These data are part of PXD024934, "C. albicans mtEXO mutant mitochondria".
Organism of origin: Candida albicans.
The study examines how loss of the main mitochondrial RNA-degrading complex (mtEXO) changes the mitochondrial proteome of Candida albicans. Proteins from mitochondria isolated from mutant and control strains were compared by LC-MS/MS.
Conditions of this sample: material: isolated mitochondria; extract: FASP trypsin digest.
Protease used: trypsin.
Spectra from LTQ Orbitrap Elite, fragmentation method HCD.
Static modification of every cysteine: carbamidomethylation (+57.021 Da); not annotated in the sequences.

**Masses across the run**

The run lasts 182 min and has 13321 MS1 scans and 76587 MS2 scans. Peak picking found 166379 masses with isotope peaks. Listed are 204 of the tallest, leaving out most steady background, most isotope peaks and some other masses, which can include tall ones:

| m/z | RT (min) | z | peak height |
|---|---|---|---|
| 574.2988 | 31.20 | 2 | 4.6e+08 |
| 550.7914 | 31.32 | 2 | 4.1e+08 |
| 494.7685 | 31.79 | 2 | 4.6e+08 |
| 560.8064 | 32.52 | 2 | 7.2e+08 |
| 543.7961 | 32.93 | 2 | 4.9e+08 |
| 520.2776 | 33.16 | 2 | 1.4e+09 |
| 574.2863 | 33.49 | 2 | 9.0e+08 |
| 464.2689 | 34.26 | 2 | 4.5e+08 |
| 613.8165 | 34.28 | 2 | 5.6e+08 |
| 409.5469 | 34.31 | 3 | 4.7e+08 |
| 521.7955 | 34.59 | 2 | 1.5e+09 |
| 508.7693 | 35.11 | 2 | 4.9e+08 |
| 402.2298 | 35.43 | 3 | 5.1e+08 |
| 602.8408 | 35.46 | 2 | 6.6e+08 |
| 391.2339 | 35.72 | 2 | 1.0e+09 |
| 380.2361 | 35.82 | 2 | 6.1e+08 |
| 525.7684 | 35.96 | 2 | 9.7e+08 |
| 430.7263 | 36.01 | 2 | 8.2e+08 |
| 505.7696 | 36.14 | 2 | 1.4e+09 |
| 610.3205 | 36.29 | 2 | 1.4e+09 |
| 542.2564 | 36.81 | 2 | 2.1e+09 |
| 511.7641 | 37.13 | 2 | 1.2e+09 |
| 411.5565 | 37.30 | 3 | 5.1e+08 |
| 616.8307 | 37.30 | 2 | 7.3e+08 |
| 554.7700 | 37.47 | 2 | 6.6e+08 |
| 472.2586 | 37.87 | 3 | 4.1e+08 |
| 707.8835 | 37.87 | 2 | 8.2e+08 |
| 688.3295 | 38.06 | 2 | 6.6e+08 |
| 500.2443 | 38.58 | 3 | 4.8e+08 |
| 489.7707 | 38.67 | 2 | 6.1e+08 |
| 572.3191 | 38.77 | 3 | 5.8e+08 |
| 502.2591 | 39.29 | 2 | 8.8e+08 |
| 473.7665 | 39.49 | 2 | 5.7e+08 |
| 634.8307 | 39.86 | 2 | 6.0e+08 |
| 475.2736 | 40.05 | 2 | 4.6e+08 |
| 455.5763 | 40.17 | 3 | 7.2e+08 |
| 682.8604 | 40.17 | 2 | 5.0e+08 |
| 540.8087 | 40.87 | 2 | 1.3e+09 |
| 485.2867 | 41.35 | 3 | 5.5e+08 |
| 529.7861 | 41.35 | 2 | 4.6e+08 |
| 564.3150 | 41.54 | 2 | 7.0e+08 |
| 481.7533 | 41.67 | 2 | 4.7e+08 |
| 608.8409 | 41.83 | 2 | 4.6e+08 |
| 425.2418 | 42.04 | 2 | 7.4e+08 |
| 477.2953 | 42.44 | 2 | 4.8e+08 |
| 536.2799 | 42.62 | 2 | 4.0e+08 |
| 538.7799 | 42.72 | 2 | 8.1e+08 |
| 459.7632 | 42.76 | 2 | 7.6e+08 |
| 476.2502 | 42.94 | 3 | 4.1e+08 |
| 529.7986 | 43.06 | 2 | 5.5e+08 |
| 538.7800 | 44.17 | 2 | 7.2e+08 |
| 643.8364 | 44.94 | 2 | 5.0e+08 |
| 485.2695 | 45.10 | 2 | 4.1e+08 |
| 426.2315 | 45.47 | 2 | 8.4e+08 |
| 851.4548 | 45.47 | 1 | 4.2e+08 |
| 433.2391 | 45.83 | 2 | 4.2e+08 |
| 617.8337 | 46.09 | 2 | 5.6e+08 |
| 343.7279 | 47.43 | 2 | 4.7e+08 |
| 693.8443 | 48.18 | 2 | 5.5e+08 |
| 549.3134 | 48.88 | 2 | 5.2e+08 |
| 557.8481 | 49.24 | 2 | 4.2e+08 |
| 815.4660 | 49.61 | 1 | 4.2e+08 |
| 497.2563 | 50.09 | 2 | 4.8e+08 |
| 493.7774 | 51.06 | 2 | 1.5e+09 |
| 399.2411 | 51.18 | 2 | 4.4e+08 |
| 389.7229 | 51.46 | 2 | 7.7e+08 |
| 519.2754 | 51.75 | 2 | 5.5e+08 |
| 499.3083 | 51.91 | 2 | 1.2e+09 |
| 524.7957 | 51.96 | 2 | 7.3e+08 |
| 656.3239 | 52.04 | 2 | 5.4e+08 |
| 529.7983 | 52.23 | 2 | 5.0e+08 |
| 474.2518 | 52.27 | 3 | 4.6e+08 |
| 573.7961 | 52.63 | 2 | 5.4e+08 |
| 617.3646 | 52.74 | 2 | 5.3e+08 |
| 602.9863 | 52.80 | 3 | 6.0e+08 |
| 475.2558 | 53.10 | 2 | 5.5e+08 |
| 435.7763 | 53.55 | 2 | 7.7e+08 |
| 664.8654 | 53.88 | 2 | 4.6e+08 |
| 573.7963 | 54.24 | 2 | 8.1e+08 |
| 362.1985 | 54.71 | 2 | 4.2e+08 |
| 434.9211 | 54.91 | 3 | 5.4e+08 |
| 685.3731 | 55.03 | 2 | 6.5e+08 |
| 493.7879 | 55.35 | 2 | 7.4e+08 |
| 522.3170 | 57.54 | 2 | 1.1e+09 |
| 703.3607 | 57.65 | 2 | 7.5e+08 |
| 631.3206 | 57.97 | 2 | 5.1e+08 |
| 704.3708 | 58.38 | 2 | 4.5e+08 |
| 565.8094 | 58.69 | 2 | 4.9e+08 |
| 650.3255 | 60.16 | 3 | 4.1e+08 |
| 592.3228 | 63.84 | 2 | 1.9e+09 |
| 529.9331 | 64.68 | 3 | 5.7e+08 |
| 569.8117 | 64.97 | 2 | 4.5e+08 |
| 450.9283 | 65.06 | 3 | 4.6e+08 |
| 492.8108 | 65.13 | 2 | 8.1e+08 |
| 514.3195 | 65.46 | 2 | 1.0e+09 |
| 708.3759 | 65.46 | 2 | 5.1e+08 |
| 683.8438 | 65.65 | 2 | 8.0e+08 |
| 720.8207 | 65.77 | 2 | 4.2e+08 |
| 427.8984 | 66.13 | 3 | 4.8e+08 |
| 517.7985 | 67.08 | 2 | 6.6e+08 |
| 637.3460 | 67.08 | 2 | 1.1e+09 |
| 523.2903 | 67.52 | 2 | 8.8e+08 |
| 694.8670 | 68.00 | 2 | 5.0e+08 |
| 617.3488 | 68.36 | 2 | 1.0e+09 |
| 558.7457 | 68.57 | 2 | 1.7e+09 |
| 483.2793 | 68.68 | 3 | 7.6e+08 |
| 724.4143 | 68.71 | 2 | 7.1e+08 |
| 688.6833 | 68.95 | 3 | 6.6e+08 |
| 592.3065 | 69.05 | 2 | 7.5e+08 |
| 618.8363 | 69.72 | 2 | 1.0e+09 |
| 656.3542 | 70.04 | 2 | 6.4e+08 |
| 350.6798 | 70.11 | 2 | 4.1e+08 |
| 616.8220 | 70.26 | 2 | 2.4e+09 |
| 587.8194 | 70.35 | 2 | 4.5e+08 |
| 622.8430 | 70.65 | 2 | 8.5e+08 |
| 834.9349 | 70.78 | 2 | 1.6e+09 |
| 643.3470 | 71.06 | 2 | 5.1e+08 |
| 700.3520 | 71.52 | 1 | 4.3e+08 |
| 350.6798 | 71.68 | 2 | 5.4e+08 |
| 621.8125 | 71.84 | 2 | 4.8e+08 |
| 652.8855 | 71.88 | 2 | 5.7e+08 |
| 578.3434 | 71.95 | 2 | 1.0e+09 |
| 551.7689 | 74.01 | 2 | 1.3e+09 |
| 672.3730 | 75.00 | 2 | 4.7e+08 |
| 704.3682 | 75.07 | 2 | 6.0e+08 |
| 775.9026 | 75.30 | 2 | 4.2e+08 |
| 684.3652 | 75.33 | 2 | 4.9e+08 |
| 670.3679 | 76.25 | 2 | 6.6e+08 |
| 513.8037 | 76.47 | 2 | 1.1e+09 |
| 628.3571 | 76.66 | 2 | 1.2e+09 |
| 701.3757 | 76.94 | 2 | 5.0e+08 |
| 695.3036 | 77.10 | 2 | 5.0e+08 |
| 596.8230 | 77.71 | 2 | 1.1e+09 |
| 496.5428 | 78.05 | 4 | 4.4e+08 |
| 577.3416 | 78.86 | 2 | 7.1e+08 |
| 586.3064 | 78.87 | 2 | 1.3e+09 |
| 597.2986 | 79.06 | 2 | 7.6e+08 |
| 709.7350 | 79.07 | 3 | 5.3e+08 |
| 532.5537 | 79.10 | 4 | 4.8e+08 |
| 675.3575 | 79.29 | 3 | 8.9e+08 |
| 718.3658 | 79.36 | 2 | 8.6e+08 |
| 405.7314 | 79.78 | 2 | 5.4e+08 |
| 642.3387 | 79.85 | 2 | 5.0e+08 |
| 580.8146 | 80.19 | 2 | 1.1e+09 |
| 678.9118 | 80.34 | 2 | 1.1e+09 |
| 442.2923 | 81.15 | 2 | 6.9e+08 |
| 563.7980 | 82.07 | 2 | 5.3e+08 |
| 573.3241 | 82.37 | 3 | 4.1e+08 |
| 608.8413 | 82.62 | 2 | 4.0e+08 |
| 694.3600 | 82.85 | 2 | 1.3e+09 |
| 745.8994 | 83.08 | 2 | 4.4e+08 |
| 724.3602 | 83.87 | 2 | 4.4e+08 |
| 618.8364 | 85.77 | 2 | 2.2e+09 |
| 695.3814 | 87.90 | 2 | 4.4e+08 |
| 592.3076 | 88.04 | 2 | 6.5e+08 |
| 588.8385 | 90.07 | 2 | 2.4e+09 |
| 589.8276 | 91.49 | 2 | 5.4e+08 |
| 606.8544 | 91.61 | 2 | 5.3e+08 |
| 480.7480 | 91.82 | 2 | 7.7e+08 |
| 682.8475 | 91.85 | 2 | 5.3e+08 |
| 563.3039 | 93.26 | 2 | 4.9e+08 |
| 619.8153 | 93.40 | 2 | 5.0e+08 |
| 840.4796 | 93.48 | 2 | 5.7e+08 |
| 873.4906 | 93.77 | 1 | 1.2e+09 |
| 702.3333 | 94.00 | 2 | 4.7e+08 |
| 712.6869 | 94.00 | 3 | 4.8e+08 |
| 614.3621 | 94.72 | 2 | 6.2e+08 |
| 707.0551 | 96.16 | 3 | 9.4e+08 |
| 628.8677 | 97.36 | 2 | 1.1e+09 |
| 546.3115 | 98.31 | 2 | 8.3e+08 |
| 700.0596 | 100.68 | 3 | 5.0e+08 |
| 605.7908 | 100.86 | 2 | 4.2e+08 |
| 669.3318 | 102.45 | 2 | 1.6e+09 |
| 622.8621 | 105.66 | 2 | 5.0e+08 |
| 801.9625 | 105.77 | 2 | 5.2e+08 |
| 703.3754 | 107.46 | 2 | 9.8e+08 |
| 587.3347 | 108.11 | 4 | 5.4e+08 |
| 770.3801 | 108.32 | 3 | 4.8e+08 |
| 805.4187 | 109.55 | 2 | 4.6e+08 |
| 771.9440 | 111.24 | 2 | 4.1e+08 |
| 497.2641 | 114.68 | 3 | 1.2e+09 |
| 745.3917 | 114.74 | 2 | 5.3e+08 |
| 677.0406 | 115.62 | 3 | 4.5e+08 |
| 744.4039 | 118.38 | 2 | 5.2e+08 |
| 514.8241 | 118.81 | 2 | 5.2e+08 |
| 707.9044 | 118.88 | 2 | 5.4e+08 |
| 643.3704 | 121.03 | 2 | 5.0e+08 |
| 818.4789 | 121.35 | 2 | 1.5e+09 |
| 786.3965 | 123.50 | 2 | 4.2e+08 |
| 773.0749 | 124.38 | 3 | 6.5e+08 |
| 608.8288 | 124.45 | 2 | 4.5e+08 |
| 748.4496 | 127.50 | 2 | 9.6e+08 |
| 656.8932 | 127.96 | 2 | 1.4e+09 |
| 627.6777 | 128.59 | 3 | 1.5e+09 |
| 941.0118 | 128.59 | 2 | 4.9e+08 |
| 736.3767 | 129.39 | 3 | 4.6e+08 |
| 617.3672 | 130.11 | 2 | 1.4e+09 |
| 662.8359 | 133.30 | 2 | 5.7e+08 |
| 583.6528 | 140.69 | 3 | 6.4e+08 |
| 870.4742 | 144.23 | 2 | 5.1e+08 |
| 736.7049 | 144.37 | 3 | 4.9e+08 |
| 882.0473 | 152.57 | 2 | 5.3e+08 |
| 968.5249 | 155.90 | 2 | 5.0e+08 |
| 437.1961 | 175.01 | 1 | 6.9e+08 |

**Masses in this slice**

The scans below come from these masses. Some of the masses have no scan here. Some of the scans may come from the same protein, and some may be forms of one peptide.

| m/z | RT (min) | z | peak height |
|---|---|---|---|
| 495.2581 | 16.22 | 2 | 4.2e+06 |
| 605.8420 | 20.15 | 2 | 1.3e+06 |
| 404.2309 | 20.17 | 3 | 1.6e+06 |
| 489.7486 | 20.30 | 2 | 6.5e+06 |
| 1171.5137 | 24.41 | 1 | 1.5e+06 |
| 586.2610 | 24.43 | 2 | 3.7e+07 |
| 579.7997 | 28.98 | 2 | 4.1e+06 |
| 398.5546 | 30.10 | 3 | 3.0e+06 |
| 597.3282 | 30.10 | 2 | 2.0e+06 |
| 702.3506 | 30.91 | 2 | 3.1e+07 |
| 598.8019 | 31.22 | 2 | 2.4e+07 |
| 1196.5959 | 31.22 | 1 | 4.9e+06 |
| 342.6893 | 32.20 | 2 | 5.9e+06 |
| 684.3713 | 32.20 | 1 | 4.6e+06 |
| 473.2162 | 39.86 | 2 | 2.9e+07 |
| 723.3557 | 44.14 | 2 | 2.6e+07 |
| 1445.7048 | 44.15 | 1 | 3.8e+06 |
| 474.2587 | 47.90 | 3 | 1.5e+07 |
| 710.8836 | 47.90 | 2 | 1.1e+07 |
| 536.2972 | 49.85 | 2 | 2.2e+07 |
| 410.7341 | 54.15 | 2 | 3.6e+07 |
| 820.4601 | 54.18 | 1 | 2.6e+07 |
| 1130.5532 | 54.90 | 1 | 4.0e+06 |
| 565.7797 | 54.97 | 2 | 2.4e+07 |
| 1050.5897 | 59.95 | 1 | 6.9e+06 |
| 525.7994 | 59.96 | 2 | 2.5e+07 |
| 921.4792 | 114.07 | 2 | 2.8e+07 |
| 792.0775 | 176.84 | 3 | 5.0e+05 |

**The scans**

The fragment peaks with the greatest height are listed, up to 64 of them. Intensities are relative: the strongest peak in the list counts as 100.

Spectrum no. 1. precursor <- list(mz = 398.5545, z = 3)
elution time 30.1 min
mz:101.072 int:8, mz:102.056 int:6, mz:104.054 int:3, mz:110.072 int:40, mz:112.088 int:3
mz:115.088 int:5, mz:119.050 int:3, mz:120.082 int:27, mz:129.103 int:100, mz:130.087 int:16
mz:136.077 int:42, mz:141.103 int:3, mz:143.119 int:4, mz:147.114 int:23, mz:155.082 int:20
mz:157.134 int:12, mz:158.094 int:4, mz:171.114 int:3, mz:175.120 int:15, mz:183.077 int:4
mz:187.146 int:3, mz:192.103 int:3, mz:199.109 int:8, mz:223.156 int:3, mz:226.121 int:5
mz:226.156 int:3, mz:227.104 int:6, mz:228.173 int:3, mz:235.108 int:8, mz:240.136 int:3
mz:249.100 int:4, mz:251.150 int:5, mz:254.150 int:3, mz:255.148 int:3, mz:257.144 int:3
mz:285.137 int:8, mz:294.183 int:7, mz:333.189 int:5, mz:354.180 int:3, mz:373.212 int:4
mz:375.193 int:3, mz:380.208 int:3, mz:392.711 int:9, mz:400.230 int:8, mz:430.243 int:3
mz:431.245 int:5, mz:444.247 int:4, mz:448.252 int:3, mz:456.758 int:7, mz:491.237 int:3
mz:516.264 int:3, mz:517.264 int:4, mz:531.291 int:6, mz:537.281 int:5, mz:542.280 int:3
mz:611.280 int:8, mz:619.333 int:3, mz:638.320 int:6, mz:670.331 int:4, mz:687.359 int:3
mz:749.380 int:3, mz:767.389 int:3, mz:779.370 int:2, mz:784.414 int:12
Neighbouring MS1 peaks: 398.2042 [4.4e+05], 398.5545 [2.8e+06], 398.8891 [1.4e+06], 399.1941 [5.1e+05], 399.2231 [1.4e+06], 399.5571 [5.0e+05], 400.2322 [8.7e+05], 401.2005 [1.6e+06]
Peptide call: (pyro)-QAVKPQQHFK
Confidence in the match: 99%
Other possibilities: none in contention
Source protein: Uncharacterized protein (CAALFM_CR00310CA, A0A1D8PRQ2)
Peaks accounted for: 101.072 is immonium Q; 110.072 is immonium H; 120.082 is immonium F; 129.103 is y1-H2O+; 130.087 is y1-NH3+; 147.114 is y1+; 155.082 is a2+; 183.077 is b2+; 254.150 is b5++; 294.183 is y2+; 354.180 is PQQ internal; 392.711 is y6++; 431.245 is y3+; 456.758 is y7++; 491.237 is PQQH internal; 542.280 is y4-NH3+; 670.331 is y5-NH3+; 687.359 is y5+; 767.389 is y6-NH3+; 784.414 is y6+

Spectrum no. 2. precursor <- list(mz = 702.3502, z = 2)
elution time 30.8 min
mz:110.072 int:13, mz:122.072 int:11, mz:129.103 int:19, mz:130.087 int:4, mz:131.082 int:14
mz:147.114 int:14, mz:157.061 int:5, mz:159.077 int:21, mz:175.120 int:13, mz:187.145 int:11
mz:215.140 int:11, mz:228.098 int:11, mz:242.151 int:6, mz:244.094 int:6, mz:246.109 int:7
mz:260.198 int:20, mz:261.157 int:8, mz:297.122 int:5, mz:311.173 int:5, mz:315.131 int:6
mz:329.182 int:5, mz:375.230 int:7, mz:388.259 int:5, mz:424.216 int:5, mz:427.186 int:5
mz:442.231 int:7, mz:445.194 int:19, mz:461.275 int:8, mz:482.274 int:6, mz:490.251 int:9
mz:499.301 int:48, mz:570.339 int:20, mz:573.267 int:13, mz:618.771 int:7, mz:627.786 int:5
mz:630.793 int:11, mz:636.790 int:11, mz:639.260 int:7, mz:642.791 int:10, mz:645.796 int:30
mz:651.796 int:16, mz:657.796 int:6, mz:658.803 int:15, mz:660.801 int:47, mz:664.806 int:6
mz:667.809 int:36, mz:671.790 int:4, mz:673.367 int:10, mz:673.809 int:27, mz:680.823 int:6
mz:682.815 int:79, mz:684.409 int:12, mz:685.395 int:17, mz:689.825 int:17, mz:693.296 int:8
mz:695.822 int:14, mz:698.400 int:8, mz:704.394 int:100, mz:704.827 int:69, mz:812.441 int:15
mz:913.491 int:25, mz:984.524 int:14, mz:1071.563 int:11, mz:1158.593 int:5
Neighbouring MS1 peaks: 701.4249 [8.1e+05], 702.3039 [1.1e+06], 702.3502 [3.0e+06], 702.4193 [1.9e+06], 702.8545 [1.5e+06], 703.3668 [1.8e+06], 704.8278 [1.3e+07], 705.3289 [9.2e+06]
Peptide call: SASSSATNQAPGGLR
Confidence in the match: 99%
Other possibilities: none in contention
Source protein: Protein transport protein Sec61 subunit beta (CAALFM_CR01490CA, A0A1D8PRY9)
Peaks accounted for: 131.082 is a2+; 159.077 is b2+; 175.120 is y1+; 228.098 is b3-H2O+; 246.109 is b3+; 315.131 is b4-H2O+; 482.274 is y5-NH3+; 499.301 is y5+; 570.339 is y6+; 698.400 is y7+; 812.441 is y8+; 913.491 is y9+; 984.524 is y10+; 1071.563 is y11+; 1158.593 is y12+

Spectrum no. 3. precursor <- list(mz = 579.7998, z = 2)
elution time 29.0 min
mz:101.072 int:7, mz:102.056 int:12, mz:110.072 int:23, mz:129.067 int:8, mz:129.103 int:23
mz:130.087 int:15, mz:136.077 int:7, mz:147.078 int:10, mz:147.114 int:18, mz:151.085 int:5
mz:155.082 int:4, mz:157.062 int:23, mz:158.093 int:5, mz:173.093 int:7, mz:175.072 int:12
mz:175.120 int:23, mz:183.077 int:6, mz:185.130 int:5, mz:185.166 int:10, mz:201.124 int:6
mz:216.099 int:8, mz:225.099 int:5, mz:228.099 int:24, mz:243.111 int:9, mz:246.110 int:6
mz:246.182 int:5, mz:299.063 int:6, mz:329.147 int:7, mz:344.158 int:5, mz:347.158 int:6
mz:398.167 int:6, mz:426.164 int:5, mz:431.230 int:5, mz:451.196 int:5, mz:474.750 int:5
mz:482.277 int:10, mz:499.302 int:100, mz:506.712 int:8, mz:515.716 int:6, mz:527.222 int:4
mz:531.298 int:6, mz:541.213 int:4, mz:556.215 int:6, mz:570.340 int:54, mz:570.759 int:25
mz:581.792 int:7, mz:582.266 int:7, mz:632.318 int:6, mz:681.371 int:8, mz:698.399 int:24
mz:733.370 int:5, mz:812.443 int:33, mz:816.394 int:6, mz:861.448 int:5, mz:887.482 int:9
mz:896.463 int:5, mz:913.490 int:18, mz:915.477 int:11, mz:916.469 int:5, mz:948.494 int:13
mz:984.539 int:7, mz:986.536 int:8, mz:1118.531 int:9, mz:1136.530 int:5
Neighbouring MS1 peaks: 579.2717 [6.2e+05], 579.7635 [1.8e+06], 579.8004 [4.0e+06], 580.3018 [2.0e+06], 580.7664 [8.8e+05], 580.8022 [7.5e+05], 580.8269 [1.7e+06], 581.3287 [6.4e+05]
Against scan 2, this peptide measures about 245.10 Da lighter. Shared peaks include that scan's y1+, y5+, y6+, y7+, y8+ and y9+.
Peptide call: SSATNQAPGGLR
Confidence in the match: 99%
Other possibilities: none in contention
Source protein: Protein transport protein Sec61 subunit beta (CAALFM_CR01490CA, A0A1D8PRY9)
Peaks accounted for: 101.072 is immonium Q; 147.078 is a2+; 155.082 is PG internal; 157.062 is b2-H2O+; 158.093 is y1-NH3+; 173.093 is AT internal; 175.072 is b2+; 175.120 is y1+; 216.099 is TN internal; 228.099 is b3-H2O+; 243.111 is NQ internal; 246.110 is b3+; 329.147 is b4-H2O+; 344.158 is TNQ internal; 347.158 is b4+; 482.277 is y5-NH3+; 499.302 is y5+; 570.340 is y6+; 681.371 is y7-NH3+; 698.399 is y7+; 812.443 is y8+; 896.463 is y9-NH3+; 913.490 is y9+

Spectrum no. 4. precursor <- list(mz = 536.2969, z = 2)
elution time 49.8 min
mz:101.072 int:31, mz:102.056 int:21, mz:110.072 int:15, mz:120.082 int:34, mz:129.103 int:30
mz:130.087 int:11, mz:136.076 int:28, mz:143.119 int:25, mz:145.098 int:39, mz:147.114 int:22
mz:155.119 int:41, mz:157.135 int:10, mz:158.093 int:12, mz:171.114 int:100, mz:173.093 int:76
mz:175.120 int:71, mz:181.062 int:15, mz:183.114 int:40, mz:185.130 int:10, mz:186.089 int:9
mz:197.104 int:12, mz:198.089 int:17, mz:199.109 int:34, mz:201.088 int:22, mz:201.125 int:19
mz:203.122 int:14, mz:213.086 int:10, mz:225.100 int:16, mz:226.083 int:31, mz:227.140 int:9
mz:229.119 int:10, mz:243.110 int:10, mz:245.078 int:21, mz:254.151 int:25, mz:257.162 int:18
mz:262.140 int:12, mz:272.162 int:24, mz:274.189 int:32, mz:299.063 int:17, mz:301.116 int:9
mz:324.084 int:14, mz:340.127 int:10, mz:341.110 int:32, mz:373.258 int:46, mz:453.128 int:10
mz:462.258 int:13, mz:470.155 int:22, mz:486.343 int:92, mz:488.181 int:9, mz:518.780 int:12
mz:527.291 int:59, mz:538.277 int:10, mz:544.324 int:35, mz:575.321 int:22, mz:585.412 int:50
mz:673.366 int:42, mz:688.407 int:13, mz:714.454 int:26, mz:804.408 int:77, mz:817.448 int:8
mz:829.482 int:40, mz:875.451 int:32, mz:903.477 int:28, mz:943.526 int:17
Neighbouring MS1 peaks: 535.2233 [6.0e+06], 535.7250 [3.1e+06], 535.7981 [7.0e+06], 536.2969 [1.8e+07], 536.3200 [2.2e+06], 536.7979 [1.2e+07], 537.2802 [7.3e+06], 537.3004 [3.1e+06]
Peptide call: QNDEVLVVR
Confidence in the match: 99%
Other possibilities: none in contention
Source protein: Large ribosomal subunit protein uL24 (RPL26B, A0A1D8PCQ5)
Peaks accounted for: 101.072 is a1+; 102.056 is immonium E; 158.093 is y1-NH3+; 175.120 is y1+; 225.100 is b2-H2O+; 226.083 is b2-NH3+; 243.110 is b2+; 257.162 is y2-NH3+; 274.189 is y2+; 340.127 is b3-H2O+; 341.110 is b3-NH3+; 373.258 is y3+; 470.155 is b4-NH3+; 486.343 is y4+; 527.291 is precursor-H2O++; 585.412 is y5+; 714.454 is y6+; 829.482 is y7+; 943.526 is y8+

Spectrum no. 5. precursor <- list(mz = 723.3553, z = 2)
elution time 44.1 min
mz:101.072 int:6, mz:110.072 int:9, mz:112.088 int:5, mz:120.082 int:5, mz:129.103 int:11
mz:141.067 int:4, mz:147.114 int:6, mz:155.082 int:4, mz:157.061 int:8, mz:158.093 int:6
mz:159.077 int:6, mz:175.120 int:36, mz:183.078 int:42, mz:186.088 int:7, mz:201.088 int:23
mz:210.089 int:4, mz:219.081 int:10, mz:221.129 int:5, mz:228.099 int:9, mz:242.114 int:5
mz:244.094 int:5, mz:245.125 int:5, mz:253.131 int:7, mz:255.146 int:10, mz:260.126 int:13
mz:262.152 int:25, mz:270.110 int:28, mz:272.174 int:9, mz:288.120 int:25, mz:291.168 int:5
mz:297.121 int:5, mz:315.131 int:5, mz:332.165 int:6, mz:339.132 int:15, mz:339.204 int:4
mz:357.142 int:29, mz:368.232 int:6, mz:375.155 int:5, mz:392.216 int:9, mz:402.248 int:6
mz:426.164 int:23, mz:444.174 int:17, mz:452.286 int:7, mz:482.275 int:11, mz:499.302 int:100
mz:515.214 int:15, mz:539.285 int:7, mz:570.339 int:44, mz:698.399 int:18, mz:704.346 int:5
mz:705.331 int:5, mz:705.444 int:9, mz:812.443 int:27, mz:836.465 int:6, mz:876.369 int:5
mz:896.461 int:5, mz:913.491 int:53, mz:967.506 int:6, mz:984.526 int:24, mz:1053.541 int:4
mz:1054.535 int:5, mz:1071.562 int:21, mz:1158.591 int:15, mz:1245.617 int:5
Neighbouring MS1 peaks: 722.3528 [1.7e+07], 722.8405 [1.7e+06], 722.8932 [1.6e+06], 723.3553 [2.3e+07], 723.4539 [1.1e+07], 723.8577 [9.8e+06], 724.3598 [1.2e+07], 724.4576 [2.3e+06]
Compared with scan 2, this peptide measures about 42.01 Da heavier. Shared peaks include scan 2's y5+, y6+, y7+, y8+, y9+, y10+, y11+ and y12+. Moved by the same mass: scan 2's b2+ to 201.088, b3+ to 288.120.
Peptide call: (ac)-SASSSATNQAPGGLR
Confidence in the match: 99%
Other possibilities: none in contention
Source protein: Protein transport protein Sec61 subunit beta (CAALFM_CR01490CA, A0A1D8PRY9)
Peaks accounted for: 101.072 is immonium Q; 112.088 is immonium R-NH3; 141.067 is AS-H2O internal; 155.082 is PG internal; 158.093 is y1-NH3+; 159.077 is AS internal; 175.120 is y1+; 183.078 is b2-H2O+; 201.088 is b2+; 260.126 is a3+; 270.110 is b3-H2O+; 288.120 is b3+; 357.142 is b4-H2O+; 375.155 is b4+; 402.248 is y4+; 444.174 is b5-H2O+; 482.275 is y5-NH3+; 499.302 is y5+; 515.214 is b6-H2O+; 570.339 is y6+; 698.399 is y7+; 812.443 is y8+; 876.369 is b9+; 896.461 is y9-NH3+; 913.491 is y9+; 967.506 is y10-NH3+; 984.526 is y10+; 1053.541 is y11-H2O+; 1054.535 is y11-NH3+; 1071.562 is y11+; 1158.591 is y12+; 1245.617 is y13+

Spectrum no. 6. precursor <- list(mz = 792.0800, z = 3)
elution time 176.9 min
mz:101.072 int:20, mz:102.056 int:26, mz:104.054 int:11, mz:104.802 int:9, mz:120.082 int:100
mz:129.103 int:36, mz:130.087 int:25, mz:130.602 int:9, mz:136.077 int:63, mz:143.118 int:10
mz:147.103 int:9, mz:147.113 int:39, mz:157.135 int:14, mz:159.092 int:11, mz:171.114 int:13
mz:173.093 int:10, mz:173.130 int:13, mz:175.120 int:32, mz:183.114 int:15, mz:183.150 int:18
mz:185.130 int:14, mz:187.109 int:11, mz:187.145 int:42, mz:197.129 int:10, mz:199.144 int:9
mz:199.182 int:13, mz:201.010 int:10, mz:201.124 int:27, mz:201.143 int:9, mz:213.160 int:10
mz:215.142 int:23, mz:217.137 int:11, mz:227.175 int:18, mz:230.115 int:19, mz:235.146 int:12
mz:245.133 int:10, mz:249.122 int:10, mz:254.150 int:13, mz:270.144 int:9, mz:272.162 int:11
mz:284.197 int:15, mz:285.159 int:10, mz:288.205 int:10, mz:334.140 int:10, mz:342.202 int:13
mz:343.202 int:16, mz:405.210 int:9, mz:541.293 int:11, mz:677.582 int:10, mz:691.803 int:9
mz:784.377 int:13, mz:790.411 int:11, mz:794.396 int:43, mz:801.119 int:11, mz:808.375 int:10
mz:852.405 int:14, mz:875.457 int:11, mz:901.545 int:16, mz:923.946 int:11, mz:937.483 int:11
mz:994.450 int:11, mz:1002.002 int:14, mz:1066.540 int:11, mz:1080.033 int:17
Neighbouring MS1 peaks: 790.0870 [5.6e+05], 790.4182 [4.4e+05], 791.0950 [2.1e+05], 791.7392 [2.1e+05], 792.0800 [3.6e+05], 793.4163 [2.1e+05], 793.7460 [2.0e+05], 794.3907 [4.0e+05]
Peptide call: not identified

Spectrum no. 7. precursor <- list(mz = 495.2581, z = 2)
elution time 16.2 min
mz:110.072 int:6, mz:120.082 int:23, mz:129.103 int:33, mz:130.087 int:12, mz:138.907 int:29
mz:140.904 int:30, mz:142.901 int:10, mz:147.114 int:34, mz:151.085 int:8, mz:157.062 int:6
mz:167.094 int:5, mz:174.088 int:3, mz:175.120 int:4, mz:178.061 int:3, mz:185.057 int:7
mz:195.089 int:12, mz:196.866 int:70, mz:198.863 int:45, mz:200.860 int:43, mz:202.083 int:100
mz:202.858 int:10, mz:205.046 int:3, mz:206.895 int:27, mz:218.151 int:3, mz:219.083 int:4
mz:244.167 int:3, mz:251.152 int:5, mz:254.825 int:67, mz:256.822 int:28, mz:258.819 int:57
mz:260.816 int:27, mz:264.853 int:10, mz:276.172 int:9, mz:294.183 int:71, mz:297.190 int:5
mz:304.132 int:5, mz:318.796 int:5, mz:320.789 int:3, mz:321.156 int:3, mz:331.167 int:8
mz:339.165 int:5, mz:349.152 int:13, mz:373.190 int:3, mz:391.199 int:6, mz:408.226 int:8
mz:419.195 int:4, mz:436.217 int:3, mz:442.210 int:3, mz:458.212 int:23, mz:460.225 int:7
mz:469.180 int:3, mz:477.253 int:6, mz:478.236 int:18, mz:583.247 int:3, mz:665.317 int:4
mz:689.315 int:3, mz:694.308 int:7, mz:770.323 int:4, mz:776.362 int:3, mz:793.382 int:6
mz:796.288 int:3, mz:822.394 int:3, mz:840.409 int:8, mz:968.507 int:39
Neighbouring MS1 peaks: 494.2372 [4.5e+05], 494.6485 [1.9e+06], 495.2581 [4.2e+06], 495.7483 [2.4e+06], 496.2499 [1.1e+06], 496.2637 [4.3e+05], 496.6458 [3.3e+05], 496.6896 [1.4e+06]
Peptide call: unknown

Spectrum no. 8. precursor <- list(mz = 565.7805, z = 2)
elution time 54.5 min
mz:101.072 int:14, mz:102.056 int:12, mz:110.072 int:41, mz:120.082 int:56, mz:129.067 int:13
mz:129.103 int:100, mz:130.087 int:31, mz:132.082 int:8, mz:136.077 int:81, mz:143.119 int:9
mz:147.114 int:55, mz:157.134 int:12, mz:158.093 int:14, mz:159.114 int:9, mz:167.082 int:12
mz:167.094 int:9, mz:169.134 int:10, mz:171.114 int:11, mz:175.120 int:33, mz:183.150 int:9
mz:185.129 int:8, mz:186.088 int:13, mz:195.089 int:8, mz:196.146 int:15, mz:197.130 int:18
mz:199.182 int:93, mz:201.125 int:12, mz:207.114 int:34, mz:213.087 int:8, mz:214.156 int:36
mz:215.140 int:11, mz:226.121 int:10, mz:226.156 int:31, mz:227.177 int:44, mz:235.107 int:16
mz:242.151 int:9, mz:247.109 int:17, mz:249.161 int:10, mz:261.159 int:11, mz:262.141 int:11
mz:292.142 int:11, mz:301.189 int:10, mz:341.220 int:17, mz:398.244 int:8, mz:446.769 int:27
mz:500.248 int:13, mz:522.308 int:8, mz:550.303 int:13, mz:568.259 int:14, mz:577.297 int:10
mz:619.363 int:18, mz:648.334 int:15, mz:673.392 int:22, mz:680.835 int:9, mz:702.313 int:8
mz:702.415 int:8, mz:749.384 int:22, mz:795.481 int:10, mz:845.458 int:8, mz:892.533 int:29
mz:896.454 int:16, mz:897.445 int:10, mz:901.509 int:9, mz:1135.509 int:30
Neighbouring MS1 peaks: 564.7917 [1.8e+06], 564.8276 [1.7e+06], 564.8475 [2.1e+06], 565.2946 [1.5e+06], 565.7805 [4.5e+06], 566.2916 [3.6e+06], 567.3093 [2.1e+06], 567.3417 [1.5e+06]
Peptide call: AYFTASSVER
Confidence in the match: 99%
Other possibilities: none in contention
Source protein: Large ribosomal subunit protein uL24 (RPL26B, A0A1D8PCQ5)
Peaks accounted for: 102.056 is immonium E; 120.082 is immonium F; 136.077 is immonium Y; 158.093 is y1-NH3+; 175.120 is y1+; 207.114 is a2+; 235.107 is b2+; 577.297 is y5+; 648.334 is y6+; 749.384 is y7+; 896.454 is y8+

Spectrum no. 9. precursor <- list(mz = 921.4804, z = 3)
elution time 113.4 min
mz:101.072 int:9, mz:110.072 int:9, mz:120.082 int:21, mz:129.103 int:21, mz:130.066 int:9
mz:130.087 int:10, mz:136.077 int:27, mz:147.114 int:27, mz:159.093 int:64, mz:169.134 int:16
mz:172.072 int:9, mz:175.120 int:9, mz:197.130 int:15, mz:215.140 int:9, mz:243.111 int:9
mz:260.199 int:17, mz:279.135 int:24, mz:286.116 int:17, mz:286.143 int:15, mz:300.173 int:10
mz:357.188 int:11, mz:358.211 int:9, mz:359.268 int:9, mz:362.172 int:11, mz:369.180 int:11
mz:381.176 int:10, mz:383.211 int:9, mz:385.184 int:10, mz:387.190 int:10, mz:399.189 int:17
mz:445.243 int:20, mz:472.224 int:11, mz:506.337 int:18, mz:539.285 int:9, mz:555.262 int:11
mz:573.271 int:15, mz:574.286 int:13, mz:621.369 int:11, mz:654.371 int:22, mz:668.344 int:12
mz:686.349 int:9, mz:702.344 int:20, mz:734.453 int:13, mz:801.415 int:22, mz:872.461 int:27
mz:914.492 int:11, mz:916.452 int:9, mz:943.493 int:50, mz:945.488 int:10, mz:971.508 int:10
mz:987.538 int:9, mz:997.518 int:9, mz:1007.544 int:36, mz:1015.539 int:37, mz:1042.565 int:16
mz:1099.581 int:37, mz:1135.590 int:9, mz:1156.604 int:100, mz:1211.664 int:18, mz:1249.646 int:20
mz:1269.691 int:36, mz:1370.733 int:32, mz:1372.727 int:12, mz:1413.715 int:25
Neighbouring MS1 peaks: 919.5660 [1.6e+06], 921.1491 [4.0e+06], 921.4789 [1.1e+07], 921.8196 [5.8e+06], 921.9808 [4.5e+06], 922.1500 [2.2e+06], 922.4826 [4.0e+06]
Peptide call: not identified

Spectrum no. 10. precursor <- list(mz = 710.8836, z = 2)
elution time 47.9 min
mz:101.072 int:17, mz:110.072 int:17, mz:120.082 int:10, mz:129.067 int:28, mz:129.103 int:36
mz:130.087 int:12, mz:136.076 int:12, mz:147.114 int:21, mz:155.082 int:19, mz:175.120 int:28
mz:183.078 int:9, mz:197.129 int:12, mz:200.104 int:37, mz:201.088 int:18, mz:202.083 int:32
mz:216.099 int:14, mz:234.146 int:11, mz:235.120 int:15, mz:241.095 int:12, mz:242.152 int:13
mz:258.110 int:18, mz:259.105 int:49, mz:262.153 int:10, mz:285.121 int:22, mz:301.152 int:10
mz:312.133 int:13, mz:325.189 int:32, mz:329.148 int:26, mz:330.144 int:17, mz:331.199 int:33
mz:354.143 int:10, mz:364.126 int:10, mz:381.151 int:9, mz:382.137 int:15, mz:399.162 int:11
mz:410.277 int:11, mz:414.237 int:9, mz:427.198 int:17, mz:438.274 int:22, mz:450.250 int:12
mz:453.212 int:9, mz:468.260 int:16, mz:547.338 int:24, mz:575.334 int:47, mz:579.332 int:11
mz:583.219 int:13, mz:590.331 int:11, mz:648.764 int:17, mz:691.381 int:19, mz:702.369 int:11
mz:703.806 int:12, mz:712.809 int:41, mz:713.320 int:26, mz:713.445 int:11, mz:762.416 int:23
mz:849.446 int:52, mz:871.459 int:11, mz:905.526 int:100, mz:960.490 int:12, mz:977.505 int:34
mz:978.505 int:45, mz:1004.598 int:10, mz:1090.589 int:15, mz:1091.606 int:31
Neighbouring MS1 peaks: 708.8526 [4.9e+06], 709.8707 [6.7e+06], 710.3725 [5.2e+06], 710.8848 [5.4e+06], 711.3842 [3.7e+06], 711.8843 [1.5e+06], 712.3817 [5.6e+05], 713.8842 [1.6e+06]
Peptide call: SNGASVPINIHPSK
Confidence in the match: 99%
Other possibilities: none in contention
Source protein: Large ribosomal subunit protein uL24 (RPL26B, A0A1D8PCQ5)
Peaks accounted for: 110.072 is immonium H; 129.103 is y1-H2O+; 130.087 is y1-NH3+; 147.114 is y1+; 202.083 is b2+; 216.099 is GAS internal; 234.146 is y2+; 241.095 is b3-H2O+; 259.105 is b3+; 312.133 is b4-H2O+; 325.189 is PIN internal; 330.144 is b4+; 331.199 is y3+; 399.162 is b5-H2O+; 438.274 is PINI internal; 450.250 is y4-H2O+; 468.260 is y4+; 575.334 is PINIH internal; 702.369 is precursor-NH3++; 905.526 is y8+; 1004.598 is y9+
Probably mixed in: AGAELQSATSAAVSR, 2+, precursor 709.87. Ions: 129.067 is b2+; 175.120 is y1+; 200.104 is b3+; 262.153 is y2+; 329.148 is b4+; 590.331 is y6+; 691.381 is y7+; 762.416 is y8+; 849.446 is y9+; 977.505 is y10+; 1090.589 is y11+

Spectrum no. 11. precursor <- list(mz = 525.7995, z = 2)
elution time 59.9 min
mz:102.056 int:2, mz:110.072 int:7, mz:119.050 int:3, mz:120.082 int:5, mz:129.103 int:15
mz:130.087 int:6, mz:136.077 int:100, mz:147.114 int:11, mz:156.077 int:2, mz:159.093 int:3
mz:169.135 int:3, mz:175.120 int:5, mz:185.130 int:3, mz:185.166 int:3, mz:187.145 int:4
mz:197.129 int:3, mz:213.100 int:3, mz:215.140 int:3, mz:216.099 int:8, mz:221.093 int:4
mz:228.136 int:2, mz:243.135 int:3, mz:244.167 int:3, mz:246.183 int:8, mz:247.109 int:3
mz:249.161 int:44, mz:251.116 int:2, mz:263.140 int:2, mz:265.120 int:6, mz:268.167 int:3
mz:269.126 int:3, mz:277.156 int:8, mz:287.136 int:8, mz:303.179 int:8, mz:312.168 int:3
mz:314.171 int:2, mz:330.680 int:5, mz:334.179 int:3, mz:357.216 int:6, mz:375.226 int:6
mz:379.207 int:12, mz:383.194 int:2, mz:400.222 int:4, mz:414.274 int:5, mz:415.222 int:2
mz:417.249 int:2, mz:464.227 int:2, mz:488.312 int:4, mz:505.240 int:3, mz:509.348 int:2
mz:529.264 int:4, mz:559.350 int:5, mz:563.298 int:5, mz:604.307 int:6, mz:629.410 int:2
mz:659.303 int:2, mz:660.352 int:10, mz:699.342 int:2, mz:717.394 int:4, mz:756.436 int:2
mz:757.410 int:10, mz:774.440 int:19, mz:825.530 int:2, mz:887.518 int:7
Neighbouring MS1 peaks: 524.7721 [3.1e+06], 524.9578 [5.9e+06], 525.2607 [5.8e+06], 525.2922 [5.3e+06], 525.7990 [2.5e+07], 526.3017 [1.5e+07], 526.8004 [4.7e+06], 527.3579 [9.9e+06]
Peptide call: YLNTAIEVK
Confidence in the match: 99%
Other possibilities: none in contention
Source protein: Uncharacterized protein (CAALFM_CR00310CA, A0A1D8PRQ2)
Peaks accounted for: 102.056 is immonium E; 129.103 is y1-H2O+; 130.087 is y1-NH3+; 136.077 is immonium Y; 147.114 is y1+; 185.130 is AI internal; 215.140 is IE-CO internal; 216.099 is NT internal; 228.136 is LN internal; 243.135 is IE internal; 246.183 is y2+; 249.161 is a2+; 269.126 is NTA-H2O internal; 277.156 is b2+; 287.136 is NTA internal; 314.171 is AIE internal; 357.216 is y3-H2O+; 375.226 is y3+; 379.207 is y7-NH3++; 400.222 is LNTA internal; 415.222 is TAIE internal; 488.312 is y4+; 559.350 is y5+; 756.436 is y7-H2O+; 757.410 is y7-NH3+; 774.440 is y7+; 887.518 is y8+

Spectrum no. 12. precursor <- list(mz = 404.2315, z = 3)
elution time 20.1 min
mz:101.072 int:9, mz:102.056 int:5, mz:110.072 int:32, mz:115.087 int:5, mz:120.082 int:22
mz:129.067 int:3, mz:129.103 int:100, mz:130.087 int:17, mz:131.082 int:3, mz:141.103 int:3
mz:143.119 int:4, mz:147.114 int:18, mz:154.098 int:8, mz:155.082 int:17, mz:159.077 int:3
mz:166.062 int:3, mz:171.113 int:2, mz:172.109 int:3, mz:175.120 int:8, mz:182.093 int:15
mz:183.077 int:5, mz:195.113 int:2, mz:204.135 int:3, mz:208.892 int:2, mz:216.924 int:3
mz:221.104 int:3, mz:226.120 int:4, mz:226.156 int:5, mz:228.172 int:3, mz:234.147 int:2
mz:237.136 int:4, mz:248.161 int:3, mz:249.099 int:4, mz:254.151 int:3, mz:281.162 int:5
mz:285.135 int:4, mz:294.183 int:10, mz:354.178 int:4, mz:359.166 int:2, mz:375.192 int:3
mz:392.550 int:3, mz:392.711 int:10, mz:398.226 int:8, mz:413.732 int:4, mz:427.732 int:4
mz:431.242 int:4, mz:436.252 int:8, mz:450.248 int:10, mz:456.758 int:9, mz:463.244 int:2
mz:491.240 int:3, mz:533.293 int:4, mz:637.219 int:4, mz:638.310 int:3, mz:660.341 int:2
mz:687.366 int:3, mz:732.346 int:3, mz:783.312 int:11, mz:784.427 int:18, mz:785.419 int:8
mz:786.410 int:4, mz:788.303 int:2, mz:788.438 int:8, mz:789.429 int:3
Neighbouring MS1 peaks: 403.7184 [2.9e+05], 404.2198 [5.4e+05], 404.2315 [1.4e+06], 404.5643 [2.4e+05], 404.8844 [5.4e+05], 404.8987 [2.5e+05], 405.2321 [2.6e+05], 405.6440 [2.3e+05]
Relative to scan 1, the neutral mass is about 17.03 Da heavier. The peaks in common include scan 1's y1+, y2+, y3+, y5+, y6++ and y7++.
Peptide call: QAVKPQQHFK
Confidence in the match: 99%
Other possibilities: none in contention
Source protein: Uncharacterized protein (CAALFM_CR00310CA, A0A1D8PRQ2)
Peaks accounted for: 101.072 is a1+; 110.072 is immonium H; 120.082 is immonium F; 129.103 is y1-H2O+; 130.087 is y1-NH3+; 147.114 is y1+; 172.109 is a2+; 182.093 is b2-H2O+; 183.077 is b2-NH3+; 254.151 is b5-NH3++; 281.162 is b3-H2O+; 294.183 is y2+; 354.178 is PQQ internal; 392.711 is y6++; 398.226 is precursor-H2O+++; 431.242 is y3+; 450.248 is b8-H2O++; 456.758 is y7++; 491.240 is PQQH internal; 533.293 is y9-NH3++; 638.310 is PQQHF internal; 687.366 is y5+

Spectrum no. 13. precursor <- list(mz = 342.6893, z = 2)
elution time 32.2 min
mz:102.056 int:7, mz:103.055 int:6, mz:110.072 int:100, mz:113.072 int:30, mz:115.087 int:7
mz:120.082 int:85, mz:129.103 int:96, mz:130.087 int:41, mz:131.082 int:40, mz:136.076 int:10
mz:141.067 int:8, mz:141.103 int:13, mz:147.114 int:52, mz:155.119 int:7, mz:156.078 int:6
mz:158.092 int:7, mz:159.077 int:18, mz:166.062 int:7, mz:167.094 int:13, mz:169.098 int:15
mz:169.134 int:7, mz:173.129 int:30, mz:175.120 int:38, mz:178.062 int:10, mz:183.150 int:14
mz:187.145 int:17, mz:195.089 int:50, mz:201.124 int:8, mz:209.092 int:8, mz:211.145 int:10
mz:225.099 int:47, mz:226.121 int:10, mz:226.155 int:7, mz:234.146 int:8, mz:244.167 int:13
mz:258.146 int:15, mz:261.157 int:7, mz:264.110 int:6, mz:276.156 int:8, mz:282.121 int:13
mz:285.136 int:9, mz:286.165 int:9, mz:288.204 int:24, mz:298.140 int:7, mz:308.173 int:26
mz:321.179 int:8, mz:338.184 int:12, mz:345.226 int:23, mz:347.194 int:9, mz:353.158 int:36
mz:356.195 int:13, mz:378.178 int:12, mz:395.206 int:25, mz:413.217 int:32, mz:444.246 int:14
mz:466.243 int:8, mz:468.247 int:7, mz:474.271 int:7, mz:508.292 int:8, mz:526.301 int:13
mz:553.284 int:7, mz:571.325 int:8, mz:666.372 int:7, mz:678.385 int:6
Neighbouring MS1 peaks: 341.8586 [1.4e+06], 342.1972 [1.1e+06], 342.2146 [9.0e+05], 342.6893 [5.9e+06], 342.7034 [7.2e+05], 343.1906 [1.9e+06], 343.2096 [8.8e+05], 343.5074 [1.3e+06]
Peptide call: GTIGHSI
Confidence in the match: 99%
Other possibilities: none in contention
Source protein: NADH-ubiquinone oxidoreductase chain 4L (NAD4L, Q9B8D0)
Peaks accounted for: 110.072 is immonium H; 131.082 is a2+; 141.067 is b2-H2O+; 159.077 is b2+; 201.124 is y2-H2O+; 244.167 is a3+; 264.110 is GHS-H2O internal; 282.121 is GHS internal; 308.173 is IGH internal; 338.184 is y3-H2O+; 356.195 is y3+; 395.206 is y4-H2O+; 413.217 is y4+; 466.243 is b5+; 508.292 is y5-H2O+; 526.301 is y5+

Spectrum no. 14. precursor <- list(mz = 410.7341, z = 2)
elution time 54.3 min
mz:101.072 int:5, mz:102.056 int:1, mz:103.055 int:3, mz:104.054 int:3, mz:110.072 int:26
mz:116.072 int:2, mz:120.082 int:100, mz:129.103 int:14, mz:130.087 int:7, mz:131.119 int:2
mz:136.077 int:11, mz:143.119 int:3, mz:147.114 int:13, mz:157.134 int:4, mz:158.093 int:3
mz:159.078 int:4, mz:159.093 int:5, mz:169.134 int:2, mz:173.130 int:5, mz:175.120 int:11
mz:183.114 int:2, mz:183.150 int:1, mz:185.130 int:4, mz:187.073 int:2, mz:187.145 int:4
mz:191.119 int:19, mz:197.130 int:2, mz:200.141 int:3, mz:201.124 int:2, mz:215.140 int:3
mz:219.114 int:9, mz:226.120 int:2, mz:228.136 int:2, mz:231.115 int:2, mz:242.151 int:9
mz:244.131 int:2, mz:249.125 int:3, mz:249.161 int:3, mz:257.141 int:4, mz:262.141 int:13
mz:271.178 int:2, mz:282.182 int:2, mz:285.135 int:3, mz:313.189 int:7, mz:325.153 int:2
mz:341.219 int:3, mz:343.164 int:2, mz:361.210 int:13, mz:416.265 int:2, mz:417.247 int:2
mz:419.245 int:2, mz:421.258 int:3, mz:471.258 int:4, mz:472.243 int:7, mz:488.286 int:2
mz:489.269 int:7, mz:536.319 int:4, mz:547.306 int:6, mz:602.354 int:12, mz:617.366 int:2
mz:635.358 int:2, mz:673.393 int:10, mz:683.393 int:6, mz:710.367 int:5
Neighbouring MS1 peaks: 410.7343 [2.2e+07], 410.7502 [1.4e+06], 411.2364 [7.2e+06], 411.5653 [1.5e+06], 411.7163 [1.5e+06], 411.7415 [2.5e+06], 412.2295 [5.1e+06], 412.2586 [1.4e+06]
Peptide call: FAIQVDK
Confidence in the match: 99%
Other possibilities: none in contention
Source protein: Large ribosomal subunit protein uL24 (RPL26B, A0A1D8PCQ5)
Peaks accounted for: 101.072 is immonium Q; 120.082 is immonium F; 129.103 is y1-H2O+; 130.087 is y1-NH3+; 147.114 is y1+; 157.134 is AI-CO internal; 185.130 is AI internal; 191.119 is a2+; 200.141 is QV-CO internal; 219.114 is b2+; 228.136 is QV internal; 242.151 is IQ internal; 244.131 is y2-H2O+; 262.141 is y2+; 313.189 is AIQ internal; 341.219 is IQV internal; 343.164 is QVD internal; 361.210 is y3+; 471.258 is y4-H2O+; 472.243 is y4-NH3+; 489.269 is y4+; 602.354 is y5+; 673.393 is y6+

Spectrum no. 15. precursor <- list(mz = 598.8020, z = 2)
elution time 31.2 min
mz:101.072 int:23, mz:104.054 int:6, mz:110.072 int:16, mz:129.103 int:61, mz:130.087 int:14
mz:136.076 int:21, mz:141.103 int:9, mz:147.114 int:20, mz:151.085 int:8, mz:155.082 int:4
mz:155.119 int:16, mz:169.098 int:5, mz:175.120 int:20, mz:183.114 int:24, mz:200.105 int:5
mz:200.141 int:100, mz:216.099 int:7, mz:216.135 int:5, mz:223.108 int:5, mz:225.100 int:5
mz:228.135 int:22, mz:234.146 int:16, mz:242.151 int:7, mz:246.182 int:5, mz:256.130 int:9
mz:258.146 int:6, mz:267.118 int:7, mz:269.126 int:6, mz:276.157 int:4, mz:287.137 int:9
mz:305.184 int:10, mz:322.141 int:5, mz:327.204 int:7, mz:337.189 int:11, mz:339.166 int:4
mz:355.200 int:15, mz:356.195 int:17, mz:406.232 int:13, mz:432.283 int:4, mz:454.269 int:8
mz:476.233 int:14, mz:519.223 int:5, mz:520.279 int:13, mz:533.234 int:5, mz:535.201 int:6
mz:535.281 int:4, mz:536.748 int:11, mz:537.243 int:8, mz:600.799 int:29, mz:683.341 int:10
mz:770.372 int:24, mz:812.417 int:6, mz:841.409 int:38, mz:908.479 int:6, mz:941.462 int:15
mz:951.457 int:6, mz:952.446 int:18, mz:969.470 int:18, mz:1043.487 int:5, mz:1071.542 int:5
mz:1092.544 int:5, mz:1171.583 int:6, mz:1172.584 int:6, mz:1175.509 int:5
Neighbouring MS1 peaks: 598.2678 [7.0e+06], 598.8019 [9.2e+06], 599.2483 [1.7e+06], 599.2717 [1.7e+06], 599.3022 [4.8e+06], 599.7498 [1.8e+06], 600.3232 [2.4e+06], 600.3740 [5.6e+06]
Peptide call: NLQASYNTASK
Confidence in the match: 99%
Other possibilities: none in contention
Source protein: Uncharacterized protein (CAALFM_CR00310CA, A0A1D8PRQ2)
Peaks accounted for: 101.072 is immonium Q; 129.103 is y1-H2O+; 130.087 is y1-NH3+; 136.076 is immonium Y; 147.114 is y1+; 200.105 is QA internal; 200.141 is a2+; 216.099 is NT internal; 216.135 is y2-H2O+; 228.135 is b2+; 234.146 is y2+; 242.151 is LQ internal; 269.126 is QAS-H2O internal; 287.137 is QAS internal; 305.184 is y3+; 322.141 is ASY internal; 339.166 is b3-NH3+; 356.195 is b3+; 406.232 is y4+; 476.233 is y9-H2O++; 520.279 is y5+; 683.341 is y6+; 770.372 is y7+; 841.409 is y8+; 951.457 is y9-H2O+; 952.446 is y9-NH3+; 969.470 is y9+

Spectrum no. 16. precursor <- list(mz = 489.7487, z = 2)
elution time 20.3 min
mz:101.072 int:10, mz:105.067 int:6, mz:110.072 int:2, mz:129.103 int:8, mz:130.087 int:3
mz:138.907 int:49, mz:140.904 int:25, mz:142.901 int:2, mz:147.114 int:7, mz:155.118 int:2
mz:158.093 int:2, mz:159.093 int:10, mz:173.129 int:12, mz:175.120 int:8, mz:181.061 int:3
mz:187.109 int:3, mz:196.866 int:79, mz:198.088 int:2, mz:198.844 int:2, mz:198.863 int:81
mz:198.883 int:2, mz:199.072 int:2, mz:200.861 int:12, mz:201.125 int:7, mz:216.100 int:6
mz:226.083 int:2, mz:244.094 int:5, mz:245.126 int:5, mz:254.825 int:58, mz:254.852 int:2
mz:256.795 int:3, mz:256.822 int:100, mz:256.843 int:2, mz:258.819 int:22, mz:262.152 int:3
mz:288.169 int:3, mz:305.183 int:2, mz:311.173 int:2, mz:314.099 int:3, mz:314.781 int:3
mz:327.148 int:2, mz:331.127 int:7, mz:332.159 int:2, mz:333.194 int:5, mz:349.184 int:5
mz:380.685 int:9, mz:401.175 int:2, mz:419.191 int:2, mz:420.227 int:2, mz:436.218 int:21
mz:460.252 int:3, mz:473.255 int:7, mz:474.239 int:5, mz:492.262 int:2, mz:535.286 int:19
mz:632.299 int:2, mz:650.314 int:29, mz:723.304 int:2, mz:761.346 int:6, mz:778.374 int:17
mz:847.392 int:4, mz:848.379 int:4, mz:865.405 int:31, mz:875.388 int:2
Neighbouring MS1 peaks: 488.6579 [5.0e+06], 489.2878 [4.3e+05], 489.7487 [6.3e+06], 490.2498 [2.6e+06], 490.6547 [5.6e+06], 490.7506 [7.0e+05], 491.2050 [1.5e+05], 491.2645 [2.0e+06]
Peptide call: ISQDVSSSR
Confidence in the match: 99%
Other possibilities: none in contention
Source protein: Large ribosomal subunit protein uL24 (RPL26B, A0A1D8PCQ5)
Peaks accounted for: 101.072 is immonium Q; 158.093 is y1-NH3+; 173.129 is a2+; 175.120 is y1+; 201.125 is b2+; 245.126 is y2-NH3+; 262.152 is y2+; 311.173 is b3-H2O+; 331.127 is SQD internal; 332.159 is y3-NH3+; 349.184 is y3+; 380.685 is y7-H2O++; 419.191 is y4-NH3+; 436.218 is y4+; 535.286 is y5+; 632.299 is y6-H2O+; 650.314 is y6+; 761.346 is y7-NH3+; 778.374 is y7+; 847.392 is y8-H2O+; 848.379 is y8-NH3+; 865.405 is y8+

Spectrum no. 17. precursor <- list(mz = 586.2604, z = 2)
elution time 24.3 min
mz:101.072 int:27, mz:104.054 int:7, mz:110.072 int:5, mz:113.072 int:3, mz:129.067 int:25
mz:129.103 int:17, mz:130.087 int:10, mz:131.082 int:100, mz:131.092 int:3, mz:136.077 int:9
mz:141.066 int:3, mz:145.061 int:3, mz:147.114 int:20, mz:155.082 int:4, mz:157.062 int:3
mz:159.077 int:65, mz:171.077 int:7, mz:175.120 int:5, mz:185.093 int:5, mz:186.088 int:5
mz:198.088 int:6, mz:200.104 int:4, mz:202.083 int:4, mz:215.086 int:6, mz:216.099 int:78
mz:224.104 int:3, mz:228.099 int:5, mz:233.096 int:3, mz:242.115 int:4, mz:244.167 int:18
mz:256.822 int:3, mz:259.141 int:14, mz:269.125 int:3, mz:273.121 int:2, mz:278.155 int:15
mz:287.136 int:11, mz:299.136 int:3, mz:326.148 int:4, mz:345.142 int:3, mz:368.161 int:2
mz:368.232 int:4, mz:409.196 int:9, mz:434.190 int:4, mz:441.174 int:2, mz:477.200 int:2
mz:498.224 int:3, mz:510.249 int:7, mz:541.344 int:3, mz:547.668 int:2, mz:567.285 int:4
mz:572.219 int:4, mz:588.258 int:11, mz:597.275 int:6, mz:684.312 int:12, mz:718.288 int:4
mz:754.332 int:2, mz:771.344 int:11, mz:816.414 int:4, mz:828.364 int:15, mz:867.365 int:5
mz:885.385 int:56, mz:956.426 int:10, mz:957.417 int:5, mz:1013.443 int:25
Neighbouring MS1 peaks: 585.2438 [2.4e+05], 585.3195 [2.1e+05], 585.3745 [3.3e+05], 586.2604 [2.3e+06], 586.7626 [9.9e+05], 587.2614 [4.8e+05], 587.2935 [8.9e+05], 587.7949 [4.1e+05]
Peptide call: SAGAGGSSSTMMK
Confidence in the match: 99%
Other possibilities: none in contention
Source protein: Protein transport protein Sec61 subunit beta (CAALFM_CR01490CA, A0A1D8PRY9)
Peaks accounted for: 101.072 is AG-CO internal; 104.054 is immonium M; 129.067 is AG internal; 129.103 is y1-H2O+; 130.087 is y1-NH3+; 131.082 is a2+; 141.066 is b2-H2O+; 145.061 is GS internal; 147.114 is y1+; 159.077 is b2+; 186.088 is GAG internal; 198.088 is b3-H2O+; 200.104 is AGA internal; 202.083 is GGS internal; 215.086 is TM-H2O internal; 216.099 is b3+; 233.096 is TM internal; 259.141 is a4+; 269.125 is b4-H2O+; 273.121 is AGGS internal; 278.155 is y2+; 287.136 is b4+; 326.148 is b5-H2O+; 409.196 is y3+; 434.190 is y9-H2O++; 498.224 is y11-H2O++; 510.249 is y4+; 597.275 is y5+; 684.312 is y6+; 771.344 is y7+; 828.364 is y8+; 885.385 is y9+; 956.426 is y10+; 1013.443 is y11+

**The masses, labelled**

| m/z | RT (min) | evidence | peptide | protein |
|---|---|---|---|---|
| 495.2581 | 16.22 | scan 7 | unknown | - |
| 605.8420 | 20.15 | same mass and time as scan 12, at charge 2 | QAVKPQQHFK | Uncharacterized protein (A0A1D8PRQ2) |
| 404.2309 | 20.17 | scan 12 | QAVKPQQHFK | Uncharacterized protein (A0A1D8PRQ2) |
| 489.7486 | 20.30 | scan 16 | ISQDVSSSR | RPL26B |
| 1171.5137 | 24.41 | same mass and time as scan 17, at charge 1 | SAGAGGSSSTMMK | Protein transport protein Sec61 subunit beta (A0A1D8PRY9) |
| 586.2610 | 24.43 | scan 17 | SAGAGGSSSTMMK | Protein transport protein Sec61 subunit beta (A0A1D8PRY9) |
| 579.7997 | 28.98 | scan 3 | SSATNQAPGGLR | Protein transport protein Sec61 subunit beta (A0A1D8PRY9) |
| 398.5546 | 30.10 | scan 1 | (pyro)-QAVKPQQHFK | Uncharacterized protein (A0A1D8PRQ2) |
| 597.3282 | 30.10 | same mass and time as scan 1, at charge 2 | (pyro)-QAVKPQQHFK | Uncharacterized protein (A0A1D8PRQ2) |
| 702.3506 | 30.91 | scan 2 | SASSSATNQAPGGLR | Protein transport protein Sec61 subunit beta (A0A1D8PRY9) |
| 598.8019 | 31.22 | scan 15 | NLQASYNTASK | Uncharacterized protein (A0A1D8PRQ2) |
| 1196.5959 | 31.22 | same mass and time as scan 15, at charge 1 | NLQASYNTASK | Uncharacterized protein (A0A1D8PRQ2) |
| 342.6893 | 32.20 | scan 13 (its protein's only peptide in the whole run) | GTIGHSI | NAD4L (rests on one peptide) |
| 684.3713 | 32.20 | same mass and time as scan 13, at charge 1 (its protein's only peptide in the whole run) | GTIGHSI | NAD4L (rests on one peptide) |
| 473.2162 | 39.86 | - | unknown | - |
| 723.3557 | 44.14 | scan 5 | (ac)-SASSSATNQAPGGLR | Protein transport protein Sec61 subunit beta (A0A1D8PRY9) |
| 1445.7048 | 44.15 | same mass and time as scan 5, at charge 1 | (ac)-SASSSATNQAPGGLR | Protein transport protein Sec61 subunit beta (A0A1D8PRY9) |
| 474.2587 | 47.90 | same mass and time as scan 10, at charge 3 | SNGASVPINIHPSK | RPL26B |
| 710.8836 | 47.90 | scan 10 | SNGASVPINIHPSK | RPL26B |
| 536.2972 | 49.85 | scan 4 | QNDEVLVVR | RPL26B |
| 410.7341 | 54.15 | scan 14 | FAIQVDK | RPL26B |
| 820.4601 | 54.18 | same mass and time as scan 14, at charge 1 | FAIQVDK | RPL26B |
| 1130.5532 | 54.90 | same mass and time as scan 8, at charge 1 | AYFTASSVER | RPL26B |
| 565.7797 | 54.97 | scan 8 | AYFTASSVER | RPL26B |
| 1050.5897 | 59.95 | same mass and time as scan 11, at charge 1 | YLNTAIEVK | Uncharacterized protein (A0A1D8PRQ2) |
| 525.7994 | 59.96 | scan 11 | YLNTAIEVK | Uncharacterized protein (A0A1D8PRQ2) |
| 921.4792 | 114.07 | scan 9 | unknown | - |
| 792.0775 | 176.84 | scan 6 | unknown | - |

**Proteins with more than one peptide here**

- Scans 1, 11, 12 and 15: 3 peptides of Uncharacterized protein (CAALFM_CR00310CA, A0A1D8PRQ2). These scans cover residues 10-19, 122-130 and 187-197 of its 258 residues.
- Scans 2, 3, 5 and 17: 3 peptides of Protein transport protein Sec61 subunit beta (CAALFM_CR01490CA, A0A1D8PRY9). These scans cover residues 2-16 and 41-53 of its 95 residues.
- Scans 4, 8, 10, 14 and 16: 5 peptides of Large ribosomal subunit protein uL24 (RPL26B, A0A1D8PCQ5). These scans cover residues 4-12, 18-27, 52-60, 78-84 and 90-103 of its 127 residues.